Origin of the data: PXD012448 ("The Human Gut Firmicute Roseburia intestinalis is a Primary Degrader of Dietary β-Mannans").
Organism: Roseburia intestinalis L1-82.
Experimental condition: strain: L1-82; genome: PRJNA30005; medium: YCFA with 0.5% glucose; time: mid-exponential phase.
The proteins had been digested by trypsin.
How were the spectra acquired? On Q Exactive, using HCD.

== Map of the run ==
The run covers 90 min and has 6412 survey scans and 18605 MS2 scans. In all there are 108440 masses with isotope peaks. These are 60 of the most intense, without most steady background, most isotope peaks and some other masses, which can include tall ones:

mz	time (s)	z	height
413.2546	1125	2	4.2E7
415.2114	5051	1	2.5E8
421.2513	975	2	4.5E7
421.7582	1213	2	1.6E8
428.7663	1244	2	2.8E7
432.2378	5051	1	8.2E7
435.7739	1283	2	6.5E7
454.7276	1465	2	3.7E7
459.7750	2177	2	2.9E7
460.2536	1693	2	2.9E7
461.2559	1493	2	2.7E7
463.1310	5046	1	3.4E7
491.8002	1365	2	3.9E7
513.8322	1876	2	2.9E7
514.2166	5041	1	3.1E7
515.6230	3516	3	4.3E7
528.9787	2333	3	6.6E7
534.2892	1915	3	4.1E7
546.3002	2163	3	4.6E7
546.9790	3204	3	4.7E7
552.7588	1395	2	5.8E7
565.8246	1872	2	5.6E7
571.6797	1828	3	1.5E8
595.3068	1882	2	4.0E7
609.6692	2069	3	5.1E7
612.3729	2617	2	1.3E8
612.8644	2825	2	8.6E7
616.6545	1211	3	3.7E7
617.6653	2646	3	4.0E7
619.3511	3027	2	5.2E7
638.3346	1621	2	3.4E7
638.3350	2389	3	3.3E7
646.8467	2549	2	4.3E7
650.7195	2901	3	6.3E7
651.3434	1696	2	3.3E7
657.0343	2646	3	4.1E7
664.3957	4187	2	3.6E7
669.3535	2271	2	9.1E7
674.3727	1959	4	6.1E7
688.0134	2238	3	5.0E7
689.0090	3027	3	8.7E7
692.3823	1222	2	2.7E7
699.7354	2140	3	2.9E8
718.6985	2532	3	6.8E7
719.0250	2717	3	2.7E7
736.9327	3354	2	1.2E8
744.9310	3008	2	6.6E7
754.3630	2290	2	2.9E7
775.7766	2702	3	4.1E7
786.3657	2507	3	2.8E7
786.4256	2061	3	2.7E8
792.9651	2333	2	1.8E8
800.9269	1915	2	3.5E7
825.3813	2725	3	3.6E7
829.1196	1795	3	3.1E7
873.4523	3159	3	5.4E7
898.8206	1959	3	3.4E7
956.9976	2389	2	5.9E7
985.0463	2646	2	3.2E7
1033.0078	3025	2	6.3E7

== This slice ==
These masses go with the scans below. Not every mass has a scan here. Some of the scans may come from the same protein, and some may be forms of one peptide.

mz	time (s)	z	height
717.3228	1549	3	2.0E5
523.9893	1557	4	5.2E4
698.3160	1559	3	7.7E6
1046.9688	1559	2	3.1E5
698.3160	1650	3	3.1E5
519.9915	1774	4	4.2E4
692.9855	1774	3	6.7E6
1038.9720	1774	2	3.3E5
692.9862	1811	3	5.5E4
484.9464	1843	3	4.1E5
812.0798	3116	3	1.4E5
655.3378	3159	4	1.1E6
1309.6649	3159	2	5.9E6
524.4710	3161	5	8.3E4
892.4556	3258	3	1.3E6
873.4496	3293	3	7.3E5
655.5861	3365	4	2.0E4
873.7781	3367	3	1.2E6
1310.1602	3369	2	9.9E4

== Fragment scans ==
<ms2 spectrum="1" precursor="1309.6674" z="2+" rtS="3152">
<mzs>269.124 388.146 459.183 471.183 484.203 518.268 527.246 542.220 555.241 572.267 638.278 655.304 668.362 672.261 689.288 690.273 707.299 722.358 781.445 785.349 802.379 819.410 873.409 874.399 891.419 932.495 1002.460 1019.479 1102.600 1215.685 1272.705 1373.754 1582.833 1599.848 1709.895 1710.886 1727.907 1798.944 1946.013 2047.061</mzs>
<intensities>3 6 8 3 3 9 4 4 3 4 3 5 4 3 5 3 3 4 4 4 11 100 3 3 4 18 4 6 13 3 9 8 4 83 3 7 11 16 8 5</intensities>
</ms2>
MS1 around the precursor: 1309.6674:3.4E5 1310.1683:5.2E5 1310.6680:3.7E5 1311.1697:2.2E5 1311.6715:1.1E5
Ions assigned: [(518.268, "y5"), (722.358, "y7 +GF"), (819.410, "y8 +P"), (932.495, "y9 +I"), (1102.600, "y11 +GI"), (1215.685, "y12 +L"), (1272.705, "y13 +G"), (1373.754, "y14 +T"), (1599.848, "y16 +PE"), (1727.907, "y17 +Q"), (1798.944, "y18 +A"), (1946.013, "y19 +F"), (2047.061, "y20 +T"), (572.267, "b6"), (891.419, "b9 +TFA"), (1019.479, "b10 +Q"), (1582.833, "y16-NH3"), (1709.895, "y17-H2O"), (1710.886, "y17-NH3"), (484.203, "b5-NH3"), (555.241, "b6-NH3"), (655.304, "b7-H2O"), (802.379, "b8-H2O"), (873.409, "b9-H2O"), (874.399, "b9-NH3"), (1002.460, "b10-NH3"), (388.146, "int ASDN")]
Possible sequences: {"IASDNATFAQPETGLGIIPGFGGTQR": "confident"}
Source protein: short-chain-enoyl-CoA hydratase (crt, C7G753)

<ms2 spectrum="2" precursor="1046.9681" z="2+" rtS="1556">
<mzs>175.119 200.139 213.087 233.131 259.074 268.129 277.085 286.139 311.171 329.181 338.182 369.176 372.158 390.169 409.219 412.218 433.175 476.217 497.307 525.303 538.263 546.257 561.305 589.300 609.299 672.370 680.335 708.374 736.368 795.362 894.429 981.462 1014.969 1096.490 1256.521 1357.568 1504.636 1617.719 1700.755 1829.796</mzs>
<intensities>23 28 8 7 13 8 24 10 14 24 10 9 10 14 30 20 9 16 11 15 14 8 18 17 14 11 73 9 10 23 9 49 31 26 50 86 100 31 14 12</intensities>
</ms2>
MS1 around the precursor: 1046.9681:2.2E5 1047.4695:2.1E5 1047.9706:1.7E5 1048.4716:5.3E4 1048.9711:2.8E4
Ions assigned: [(175.119, "y1 +R"), (338.182, "y2 +Y"), (409.219, "y3 +A"), (538.263, "y4 +E"), (609.299, "y5 +A"), (680.335, "y6 +A"), (795.362, "y7 +D"), (894.429, "y8 +V"), (981.462, "y9 +S"), (1096.490, "y10 +D"), (1256.521, "y11 +C[Carbamidomethyl]"), (1357.568, "y12 +T"), (1504.636, "y13 +F"), (1617.719, "y14 +I"), (200.139, "b2 +AK"), (329.181, "b3 +E"), (476.217, "b4 +M[Oxidation]"), (589.300, "b5 +I"), (736.368, "b6 +F"), (1700.755, "y15-CH4SO"), (1829.796, "y16-CH4SO"), (311.171, "b3-H2O"), (412.218, "b4-CH4SO"), (525.303, "b5-CH4SO"), (672.370, "b6-CH4SO"), (561.305, "a5"), (708.374, "a6"), (1014.969, "p-CH4SO++"), (259.074, "int EM[Oxidation]-H2O"), (277.085, "int EM[Oxidation]"), (286.139, "int VDA"), (372.158, "int EM[Oxidation]I-H2O"), (390.169, "int EM[Oxidation]I")]
Possible sequences: {"AKEM[Oxidation]IFTC[Carbamidomethyl]DSVDAAEAYR": "confident"}
Source protein: short-chain-enoyl-CoA hydratase (crt, C7G753)

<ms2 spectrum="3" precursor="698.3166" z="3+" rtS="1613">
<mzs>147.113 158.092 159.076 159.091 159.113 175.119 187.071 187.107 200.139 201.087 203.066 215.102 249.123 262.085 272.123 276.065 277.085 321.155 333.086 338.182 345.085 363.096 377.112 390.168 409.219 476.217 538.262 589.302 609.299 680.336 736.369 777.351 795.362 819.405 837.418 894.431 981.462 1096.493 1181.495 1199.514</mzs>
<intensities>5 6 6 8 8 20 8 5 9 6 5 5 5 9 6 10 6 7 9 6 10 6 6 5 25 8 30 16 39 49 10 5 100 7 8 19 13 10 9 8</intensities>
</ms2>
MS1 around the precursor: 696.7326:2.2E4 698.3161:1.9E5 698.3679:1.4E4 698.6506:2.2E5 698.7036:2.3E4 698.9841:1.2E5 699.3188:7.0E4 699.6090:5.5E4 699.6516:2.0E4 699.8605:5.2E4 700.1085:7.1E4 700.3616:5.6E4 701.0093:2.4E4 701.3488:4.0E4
Same neutral mass as scan 2, in a different charge state. Shared peaks include that scan's y3, y4, y5, y6, y7, y8, y9 and y10.
Ions assigned: [(175.119, "y1 +R"), (338.182, "y2 +Y"), (409.219, "y3 +A"), (538.262, "y4 +E"), (609.299, "y5 +A"), (680.336, "y6 +A"), (795.362, "y7 +D"), (894.431, "y8 +V"), (981.462, "y9 +S"), (1096.493, "y10 +D"), (200.139, "b2 +AK"), (476.217, "b4 +EM[Oxidation]"), (589.302, "b5 +I"), (736.369, "b6 +F"), (837.418, "b7 +T"), (1199.514, "b10 +C[Carbamidomethyl]DS"), (158.092, "y1-NH3"), (321.155, "y2-NH3"), (777.351, "y7-H2O"), (819.405, "b7-H2O"), (1181.495, "b10-H2O"), (159.076, "int DA-CO"), (159.113, "int SV-CO"), (187.071, "int DA"), (187.107, "int SV"), (201.087, "int AE"), (203.066, "int DS"), (215.102, "int VD"), (249.123, "int FT"), (262.085, "int TC[Carbamidomethyl]"), (272.123, "int AAE"), (276.065, "int C[Carbamidomethyl]D"), (277.085, "int EM[Oxidation]"), (345.085, "int C[Carbamidomethyl]DS-H2O"), (363.096, "int C[Carbamidomethyl]DS"), (377.112, "int TC[Carbamidomethyl]D"), (390.168, "int EM[Oxidation]I")]
Possible sequences: {"AKEM[Oxidation]IFTC[Carbamidomethyl]DSVDAAEAYR": "confident"}
Source protein: short-chain-enoyl-CoA hydratase (crt, C7G753)

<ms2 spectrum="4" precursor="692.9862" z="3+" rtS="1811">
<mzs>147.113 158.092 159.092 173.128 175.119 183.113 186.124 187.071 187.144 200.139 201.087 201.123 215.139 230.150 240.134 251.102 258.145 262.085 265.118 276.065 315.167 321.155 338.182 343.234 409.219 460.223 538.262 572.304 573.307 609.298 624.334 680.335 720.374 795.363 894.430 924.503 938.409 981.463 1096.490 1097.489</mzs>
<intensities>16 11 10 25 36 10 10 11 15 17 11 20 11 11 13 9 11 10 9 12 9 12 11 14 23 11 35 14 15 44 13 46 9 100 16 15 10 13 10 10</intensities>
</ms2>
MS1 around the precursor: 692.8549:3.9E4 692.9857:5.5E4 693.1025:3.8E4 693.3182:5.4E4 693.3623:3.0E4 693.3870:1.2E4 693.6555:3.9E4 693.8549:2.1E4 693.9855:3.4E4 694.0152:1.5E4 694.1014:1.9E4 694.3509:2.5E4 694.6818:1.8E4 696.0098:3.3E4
Against scan 2, the neutral mass is about 15.98 Da lighter. The peaks in common include that scan's y1, y2, y3, y4, y5, y6, y7 and y8. Shifted by that mass: scan 2's b4 to 460.223, b5 to 573.307, b6 to 720.374.
Ions assigned: [(175.119, "y1 +R"), (338.182, "y2 +Y"), (409.219, "y3 +A"), (538.262, "y4 +E"), (609.298, "y5 +A"), (680.335, "y6 +A"), (795.363, "y7 +D"), (894.430, "y8 +V"), (200.139, "b2 +AK"), (460.223, "b4 +EM"), (573.307, "b5 +I"), (720.374, "b6 +F"), (158.092, "y1-NH3"), (321.155, "y2-NH3"), (183.113, "b2-NH3"), (187.071, "int DA"), (201.087, "int AE"), (230.150, "int KE-CO"), (240.134, "int KE-H2O"), (258.145, "int KE"), (262.085, "int TC[Carbamidomethyl]"), (276.065, "int C[Carbamidomethyl]D")]
Possible sequences: {"AKEMIFTC[Carbamidomethyl]DSVDAAEAYR": "confident"}
Source protein: short-chain-enoyl-CoA hydratase (crt, C7G753)

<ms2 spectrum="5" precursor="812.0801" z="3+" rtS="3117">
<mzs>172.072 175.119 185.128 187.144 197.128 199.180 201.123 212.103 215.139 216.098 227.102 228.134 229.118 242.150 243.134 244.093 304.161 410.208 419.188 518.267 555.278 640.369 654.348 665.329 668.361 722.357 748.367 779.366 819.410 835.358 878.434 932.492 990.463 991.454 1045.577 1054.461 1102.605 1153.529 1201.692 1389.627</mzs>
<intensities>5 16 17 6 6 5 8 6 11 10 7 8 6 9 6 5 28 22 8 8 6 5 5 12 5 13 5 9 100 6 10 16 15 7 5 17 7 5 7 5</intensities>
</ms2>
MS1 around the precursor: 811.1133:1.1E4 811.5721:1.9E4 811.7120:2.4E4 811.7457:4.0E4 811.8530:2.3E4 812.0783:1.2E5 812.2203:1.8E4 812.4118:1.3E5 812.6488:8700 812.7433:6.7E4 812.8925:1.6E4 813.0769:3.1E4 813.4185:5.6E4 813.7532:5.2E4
Relative to scan 1, this peptide measures about 184.10 Da lighter. Shared peaks include that scan's y5, y7, y8, y9 and y11. Moved by the same mass: that scan's b10 to 835.358 (b8 here).
Ions assigned: [(175.119, "y1 +R"), (518.267, "y5"), (665.329, "y6 +F"), (722.357, "y7 +G"), (819.410, "y8 +P"), (410.208, "y8++"), (932.492, "y9 +I"), (1045.577, "y10 +I"), (1102.605, "y11 +G"), (835.358, "b8"), (1389.627, "b14"), (216.098, "int GGT"), (227.102, "int PE"), (228.134, "int GLG"), (555.278, "int PETGLG")]
Possible sequences: {"SDNATFAQPETGLGIIPGFGGTQR": "fairly confident"}
Source protein: short-chain-enoyl-CoA hydratase (crt, C7G753)

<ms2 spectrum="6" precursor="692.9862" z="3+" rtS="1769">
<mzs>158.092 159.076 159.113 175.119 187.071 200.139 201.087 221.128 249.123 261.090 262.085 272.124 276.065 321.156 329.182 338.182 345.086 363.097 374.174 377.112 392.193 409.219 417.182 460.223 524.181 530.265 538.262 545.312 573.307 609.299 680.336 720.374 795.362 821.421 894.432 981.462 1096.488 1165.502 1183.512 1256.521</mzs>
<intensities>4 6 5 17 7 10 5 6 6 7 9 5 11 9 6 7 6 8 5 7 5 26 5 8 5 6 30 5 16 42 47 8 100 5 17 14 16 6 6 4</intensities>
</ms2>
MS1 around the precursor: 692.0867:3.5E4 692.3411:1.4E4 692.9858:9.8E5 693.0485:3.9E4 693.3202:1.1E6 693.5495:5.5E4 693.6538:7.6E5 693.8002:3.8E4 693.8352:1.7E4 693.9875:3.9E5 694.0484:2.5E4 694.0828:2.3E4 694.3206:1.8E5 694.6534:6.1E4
Same precursor as scan 4. The peaks in common include scan 4's y1, y2, y3, y4, y5, y6, y7 and y8.
Ions assigned: [(175.119, "y1 +R"), (338.182, "y2 +Y"), (409.219, "y3 +A"), (538.262, "y4 +E"), (609.299, "y5 +A"), (680.336, "y6 +A"), (795.362, "y7 +D"), (894.432, "y8 +V"), (1256.521, "y11 +C[Carbamidomethyl]DS"), (200.139, "b2 +AK"), (329.182, "b3 +E"), (460.223, "b4 +M"), (573.307, "b5 +I"), (720.374, "b6 +F"), (821.421, "b7 +T"), (981.462, "b8 +C[Carbamidomethyl]"), (1096.488, "b9 +D"), (1183.512, "b10 +S"), (158.092, "y1-NH3"), (321.156, "y2-NH3"), (392.193, "y3-NH3"), (1165.502, "b10-H2O"), (545.312, "a5"), (159.076, "int DA-CO"), (187.071, "int DA"), (201.087, "int AE"), (221.128, "int FT-CO"), (249.123, "int FT"), (261.090, "int EM"), (262.085, "int TC[Carbamidomethyl]"), (272.124, "int AAE"), (276.065, "int C[Carbamidomethyl]D"), (345.086, "int C[Carbamidomethyl]DS-H2O"), (363.097, "int C[Carbamidomethyl]DS"), (374.174, "int EMI"), (377.112, "int TC[Carbamidomethyl]D"), (524.181, "int FTC[Carbamidomethyl]D")]
Possible sequences: {"AKEMIFTC[Carbamidomethyl]DSVDAAEAYR": "confident"}
Source protein: short-chain-enoyl-CoA hydratase (crt, C7G753)

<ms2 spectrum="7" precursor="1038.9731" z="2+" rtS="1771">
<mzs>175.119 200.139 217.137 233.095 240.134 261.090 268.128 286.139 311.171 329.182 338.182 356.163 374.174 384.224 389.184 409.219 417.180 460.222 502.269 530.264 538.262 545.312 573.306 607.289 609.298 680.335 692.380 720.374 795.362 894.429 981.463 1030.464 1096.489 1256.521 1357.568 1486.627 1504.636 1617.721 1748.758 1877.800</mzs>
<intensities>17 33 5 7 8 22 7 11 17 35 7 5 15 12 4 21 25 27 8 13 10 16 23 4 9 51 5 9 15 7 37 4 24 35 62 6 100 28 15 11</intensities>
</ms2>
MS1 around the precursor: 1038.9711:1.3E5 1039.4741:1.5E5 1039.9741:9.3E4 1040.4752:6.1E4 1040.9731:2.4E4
Same neutral mass as scan 4, in a different charge state. Recurring here: scan 4's y1, y2, y3, y4, y5, y6, y7 and y8.
Ions assigned: [(175.119, "y1 +R"), (338.182, "y2 +Y"), (409.219, "y3 +A"), (538.262, "y4 +E"), (609.298, "y5 +A"), (680.335, "y6 +A"), (795.362, "y7 +D"), (894.429, "y8 +V"), (1256.521, "y11 +C[Carbamidomethyl]DS"), (1357.568, "y12 +T"), (1504.636, "y13 +F"), (1617.721, "y14 +I"), (1748.758, "y15 +M"), (1877.800, "y16 +E"), (200.139, "b2 +AK"), (329.182, "b3 +E"), (460.222, "b4 +M"), (573.306, "b5 +I"), (720.374, "b6 +F"), (1096.489, "b9 +TC[Carbamidomethyl]D"), (1486.627, "y13-H2O"), (311.171, "b3-H2O"), (545.312, "a5"), (692.380, "a6"), (1030.464, "p-NH3++"), (233.095, "int EM-CO"), (261.090, "int EM"), (286.139, "int VDA"), (356.163, "int EMI-H2O"), (374.174, "int EMI"), (389.184, "int KEM"), (502.269, "int KEMI")]
Possible sequences: {"AKEMIFTC[Carbamidomethyl]DSVDAAEAYR": "confident"}
Source protein: short-chain-enoyl-CoA hydratase (crt, C7G753)

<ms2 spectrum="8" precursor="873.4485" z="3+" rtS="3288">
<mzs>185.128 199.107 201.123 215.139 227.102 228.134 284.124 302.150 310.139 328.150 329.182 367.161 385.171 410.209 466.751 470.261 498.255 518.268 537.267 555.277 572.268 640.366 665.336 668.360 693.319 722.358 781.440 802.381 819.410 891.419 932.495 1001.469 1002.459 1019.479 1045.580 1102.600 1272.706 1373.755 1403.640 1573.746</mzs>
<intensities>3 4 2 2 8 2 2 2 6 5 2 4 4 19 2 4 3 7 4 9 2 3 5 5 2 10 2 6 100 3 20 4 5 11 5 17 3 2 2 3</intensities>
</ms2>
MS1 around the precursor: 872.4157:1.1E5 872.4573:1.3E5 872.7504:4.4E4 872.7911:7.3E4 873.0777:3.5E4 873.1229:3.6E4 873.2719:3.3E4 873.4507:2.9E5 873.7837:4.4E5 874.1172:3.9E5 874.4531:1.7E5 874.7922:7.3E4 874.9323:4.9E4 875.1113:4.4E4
The same neutral mass as scan 1, at another charge, but 2 min later. Shared peaks include that scan's b10, y5, y7, y8, y9, y11, y13 and y14.
Ions assigned: [(518.268, "y5"), (665.336, "y6 +F"), (722.358, "y7 +G"), (819.410, "y8 +P"), (410.209, "y8++"), (932.495, "y9 +I"), (466.751, "y9++"), (1045.580, "y10 +I"), (1102.600, "y11 +G"), (1272.706, "y13 +GL"), (1373.755, "y14 +T"), (185.128, "b2 +IA"), (572.268, "b6"), (891.419, "b9 +TFA"), (1019.479, "b10 +Q"), (1403.640, "b14"), (1573.746, "b16 +LG"), (1001.469, "b10-H2O"), (1002.459, "b10-NH3"), (199.107, "int PE-CO"), (227.102, "int PE"), (228.134, "int GLG"), (302.150, "int PGF"), (310.139, "int PET-H2O"), (328.150, "int PET"), (329.182, "int TGLG"), (385.171, "int PETG"), (498.255, "int PETGL"), (555.277, "int PETGLG")]
Possible sequences: {"IASDNATFAQPETGLGIIPGFGGTQR": "confident"}
Source protein: short-chain-enoyl-CoA hydratase (crt, C7G753)

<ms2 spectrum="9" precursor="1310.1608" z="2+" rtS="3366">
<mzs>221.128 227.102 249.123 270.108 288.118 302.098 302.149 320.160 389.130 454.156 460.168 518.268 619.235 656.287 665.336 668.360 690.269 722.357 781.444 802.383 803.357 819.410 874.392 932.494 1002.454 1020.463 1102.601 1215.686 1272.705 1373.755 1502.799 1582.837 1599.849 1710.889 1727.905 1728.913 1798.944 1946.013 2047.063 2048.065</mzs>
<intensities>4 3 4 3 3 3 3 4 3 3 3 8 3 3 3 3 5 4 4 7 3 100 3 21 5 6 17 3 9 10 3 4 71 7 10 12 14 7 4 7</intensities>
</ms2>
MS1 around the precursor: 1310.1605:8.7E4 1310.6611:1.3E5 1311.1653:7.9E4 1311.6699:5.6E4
Compared with scan 8, the neutral mass is about 0.98 Da heavier. Recurring here: that scan's y5, y6, y7, y8, y9, y11, y13 and y14. Moved by the same mass: scan 8's b10 to 1020.463.
Ions assigned: [(518.268, "y5"), (665.336, "y6 +F"), (722.357, "y7 +G"), (819.410, "y8 +P"), (932.494, "y9 +I"), (1102.601, "y11 +GI"), (1215.686, "y12 +L"), (1272.705, "y13 +G"), (1373.755, "y14 +T"), (1502.799, "y15 +E"), (1599.849, "y16 +P"), (1727.905, "y17 +Q"), (1798.944, "y18 +A"), (1946.013, "y19 +F"), (2047.063, "y20 +T"), (1020.463, "b10"), (802.383, "y8-NH3"), (1710.889, "y17-NH3"), (656.287, "b7-H2O"), (803.357, "b8-H2O"), (874.392, "b9-H2O"), (1002.454, "b10-H2O"), (221.128, "int TF-CO"), (227.102, "int PE"), (249.123, "int TF"), (270.108, "int N[Deamidated]AT-H2O"), (288.118, "int N[Deamidated]AT"), (302.098, "int DN[Deamidated]A"), (302.149, "int PGF"), (320.160, "int ATF"), (389.130, "int ASDN[Deamidated]"), (1728.913, "y17 13C"), (2048.065, "y20 13C")]
Possible sequences: {"IASDN[Deamidated]ATFAQPETGLGIIPGFGGTQR": "fairly confident"}
Source protein: short-chain-enoyl-CoA hydratase (crt, C7G753)

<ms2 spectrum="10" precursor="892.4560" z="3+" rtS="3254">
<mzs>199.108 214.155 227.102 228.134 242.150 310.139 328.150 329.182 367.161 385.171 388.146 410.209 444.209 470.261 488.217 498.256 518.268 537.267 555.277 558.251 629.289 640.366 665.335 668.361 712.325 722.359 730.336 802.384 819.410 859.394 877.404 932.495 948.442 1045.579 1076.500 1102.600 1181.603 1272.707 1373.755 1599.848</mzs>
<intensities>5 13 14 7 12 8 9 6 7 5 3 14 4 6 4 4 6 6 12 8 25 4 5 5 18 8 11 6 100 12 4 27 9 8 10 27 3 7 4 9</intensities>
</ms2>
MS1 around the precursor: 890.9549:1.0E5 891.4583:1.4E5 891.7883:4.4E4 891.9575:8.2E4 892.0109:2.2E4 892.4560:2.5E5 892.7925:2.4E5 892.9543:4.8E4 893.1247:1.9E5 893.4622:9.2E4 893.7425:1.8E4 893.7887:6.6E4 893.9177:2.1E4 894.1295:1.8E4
Compared with scan 8, the neutral mass is about 57.02 Da heavier. Recurring here: scan 8's y7, y8, y8++, y9, y10, y11, y13 and y14. Shifted by that mass: that scan's b2 to 242.150, b6 to 629.289, b9 to 948.442, b10 to 1076.500.
Ions assigned: [(518.268, "y5"), (665.335, "y6 +F"), (722.359, "y7 +G"), (819.410, "y8 +P"), (410.209, "y8++"), (932.495, "y9 +I"), (1045.579, "y10 +I"), (1102.600, "y11 +G"), (1272.707, "y13 +GL"), (1373.755, "y14 +T"), (1599.848, "y16 +PE"), (242.150, "b2 +[Carbamidomethyl]-IA"), (329.182, "b3 +S"), (444.209, "b4 +D"), (558.251, "b5 +N"), (629.289, "b6 +A"), (730.336, "b7 +T"), (877.404, "b8 +F"), (948.442, "b9 +A"), (1076.500, "b10 +Q"), (802.384, "y8-NH3"), (712.325, "b7-H2O"), (859.394, "b8-H2O"), (214.155, "a2"), (199.108, "int PE-CO"), (227.102, "int PE"), (228.134, "int GLG"), (310.139, "int PET-H2O"), (328.150, "int PET"), (385.171, "int PETG"), (388.146, "int ASDN"), (498.256, "int PETGL"), (555.277, "int PETGLG")]
Possible sequences: {"[Carbamidomethyl]-IASDNATFAQPETGLGIIPGFGGTQR": "leaning"}
Source protein: short-chain-enoyl-CoA hydratase (crt, C7G753), if the peptide is right

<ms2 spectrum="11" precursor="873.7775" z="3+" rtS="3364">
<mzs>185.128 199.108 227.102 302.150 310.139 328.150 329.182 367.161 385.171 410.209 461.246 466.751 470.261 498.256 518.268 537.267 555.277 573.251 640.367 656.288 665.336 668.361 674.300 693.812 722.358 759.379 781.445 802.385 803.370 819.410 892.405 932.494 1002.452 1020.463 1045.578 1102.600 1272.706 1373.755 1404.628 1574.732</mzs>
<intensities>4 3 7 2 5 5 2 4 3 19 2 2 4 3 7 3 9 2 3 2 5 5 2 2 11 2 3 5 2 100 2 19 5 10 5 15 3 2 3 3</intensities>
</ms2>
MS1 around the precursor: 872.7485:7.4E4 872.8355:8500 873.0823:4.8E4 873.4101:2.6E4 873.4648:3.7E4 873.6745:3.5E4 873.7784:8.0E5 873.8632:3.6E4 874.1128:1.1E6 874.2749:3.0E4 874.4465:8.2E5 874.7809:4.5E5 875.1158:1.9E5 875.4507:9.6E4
The same neutral mass as scan 9, in a different charge state and at about the same time. The peaks in common include scan 9's y5, y6, y7, y8, y9, y11, y13 and y14.
Ions assigned: [(461.246, "y4"), (518.268, "y5 +G"), (665.336, "y6 +F"), (722.358, "y7 +G"), (819.410, "y8 +P"), (410.209, "y8++"), (932.494, "y9 +I"), (466.751, "y9++"), (1045.578, "y10 +I"), (1102.600, "y11 +G"), (1272.706, "y13 +GL"), (1373.755, "y14 +T"), (185.128, "b2 +IA"), (573.251, "b6"), (674.300, "b7 +T"), (892.405, "b9 +FA"), (1020.463, "b10 +Q"), (1404.628, "b14"), (1574.732, "b16 +LG"), (802.385, "y8-NH3"), (656.288, "b7-H2O"), (1002.452, "b10-H2O"), (199.108, "int PE-CO"), (227.102, "int PE"), (302.150, "int PGF"), (310.139, "int PET-H2O"), (328.150, "int PET"), (329.182, "int TGLG"), (385.171, "int PETG"), (498.256, "int PETGL"), (555.277, "int PETGLG")]
Possible sequences: {"IASDN[Deamidated]ATFAQPETGLGIIPGFGGTQR": "fairly confident"}
Source protein: short-chain-enoyl-CoA hydratase (crt, C7G753)

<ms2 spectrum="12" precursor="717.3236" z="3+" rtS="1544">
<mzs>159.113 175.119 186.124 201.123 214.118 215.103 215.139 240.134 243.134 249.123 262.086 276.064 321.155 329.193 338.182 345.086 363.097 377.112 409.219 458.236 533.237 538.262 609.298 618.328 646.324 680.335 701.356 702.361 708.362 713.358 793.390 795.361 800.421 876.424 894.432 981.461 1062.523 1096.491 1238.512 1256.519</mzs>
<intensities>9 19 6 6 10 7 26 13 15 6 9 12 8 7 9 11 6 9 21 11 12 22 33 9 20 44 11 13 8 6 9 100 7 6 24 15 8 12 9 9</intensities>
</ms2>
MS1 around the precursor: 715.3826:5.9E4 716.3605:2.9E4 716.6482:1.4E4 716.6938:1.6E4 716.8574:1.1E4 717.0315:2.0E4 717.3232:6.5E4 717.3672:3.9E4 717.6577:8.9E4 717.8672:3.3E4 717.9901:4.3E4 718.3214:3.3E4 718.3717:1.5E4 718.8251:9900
Relative to scan 3, the neutral mass is about 57.02 Da heavier. Shared peaks include scan 3's y2, y3, y4, y5, y6, y7, y9 and y10. Moved by the same mass: scan 3's b4 to 533.237, b5 to 646.324, b6 to 793.390, b7 to 894.432, b10 to 1256.519.
Ions assigned: [(175.119, "y1 +R"), (338.182, "y2 +Y"), (409.219, "y3 +A"), (538.262, "y4 +E"), (609.298, "y5 +A"), (680.335, "y6 +A"), (795.361, "y7 +D"), (981.461, "y9 +SV"), (1096.491, "y10 +D"), (533.237, "b4"), (646.324, "b5 +I"), (793.390, "b6 +F"), (894.432, "b7 +T"), (1256.519, "b10 +C[Carbamidomethyl]DS"), (321.155, "y2-NH3"), (240.134, "b2-NH3"), (876.424, "b7-H2O"), (1238.512, "b10-H2O"), (618.328, "a5"), (215.103, "int VD"), (249.123, "int FT"), (262.086, "int TC[Carbamidomethyl]"), (276.064, "int C[Carbamidomethyl]D"), (345.086, "int C[Carbamidomethyl]DS-H2O"), (363.097, "int C[Carbamidomethyl]DS"), (377.112, "int TC[Carbamidomethyl]D")]
Possible sequences: {"[Carbamidomethyl]-AKEM[Oxidation]IFTC[Carbamidomethyl]DSVDAAEAYR": "leaning", "AK[Carbamidomethyl]EM[Oxidation]IFTC[Carbamidomethyl]DSVDAAEAYR": "doubtful"}
The doubt is over which residue is modified.
Source protein: short-chain-enoyl-CoA hydratase (crt, C7G753), if the peptide is right

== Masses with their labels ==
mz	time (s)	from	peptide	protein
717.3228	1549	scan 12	[Carbamidomethyl]-AKEM[Oxidation]IFTC[Carbamidomethyl]DSVDAAEAYR (uncertain)	crt, if the peptide is right
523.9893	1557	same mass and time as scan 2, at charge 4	AKEM[Oxidation]IFTC[Carbamidomethyl]DSVDAAEAYR	crt
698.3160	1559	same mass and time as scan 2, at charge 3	AKEM[Oxidation]IFTC[Carbamidomethyl]DSVDAAEAYR	crt
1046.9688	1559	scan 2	AKEM[Oxidation]IFTC[Carbamidomethyl]DSVDAAEAYR	crt
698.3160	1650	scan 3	AKEM[Oxidation]IFTC[Carbamidomethyl]DSVDAAEAYR	crt
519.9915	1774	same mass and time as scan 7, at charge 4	AKEMIFTC[Carbamidomethyl]DSVDAAEAYR	crt
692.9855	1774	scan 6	AKEMIFTC[Carbamidomethyl]DSVDAAEAYR	crt
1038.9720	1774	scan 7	AKEMIFTC[Carbamidomethyl]DSVDAAEAYR	crt
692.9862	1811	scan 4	AKEMIFTC[Carbamidomethyl]DSVDAAEAYR	crt
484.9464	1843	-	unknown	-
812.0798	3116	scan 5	SDNATFAQPETGLGIIPGFGGTQR	crt
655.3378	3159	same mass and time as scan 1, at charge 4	IASDNATFAQPETGLGIIPGFGGTQR	crt
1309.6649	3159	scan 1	IASDNATFAQPETGLGIIPGFGGTQR	crt
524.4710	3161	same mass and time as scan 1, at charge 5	IASDNATFAQPETGLGIIPGFGGTQR	crt
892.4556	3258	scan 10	[Carbamidomethyl]-IASDNATFAQPETGLGIIPGFGGTQR (uncertain)	crt, if the peptide is right
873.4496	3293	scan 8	IASDNATFAQPETGLGIIPGFGGTQR	crt
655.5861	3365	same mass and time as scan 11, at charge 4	IASDN[Deamidated]ATFAQPETGLGIIPGFGGTQR	crt
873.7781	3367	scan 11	IASDN[Deamidated]ATFAQPETGLGIIPGFGGTQR	crt
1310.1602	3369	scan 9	IASDN[Deamidated]ATFAQPETGLGIIPGFGGTQR	crt

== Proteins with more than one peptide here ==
- Scans 1, 2, 3, 4, 5, 6, 7, 8, 9 and 11: 3 peptides of short-chain-enoyl-CoA hydratase (crt, C7G753). These scans cover residues 130-155 and 165-182 of its 267 residues. Scans 10 and 12 may belong here too.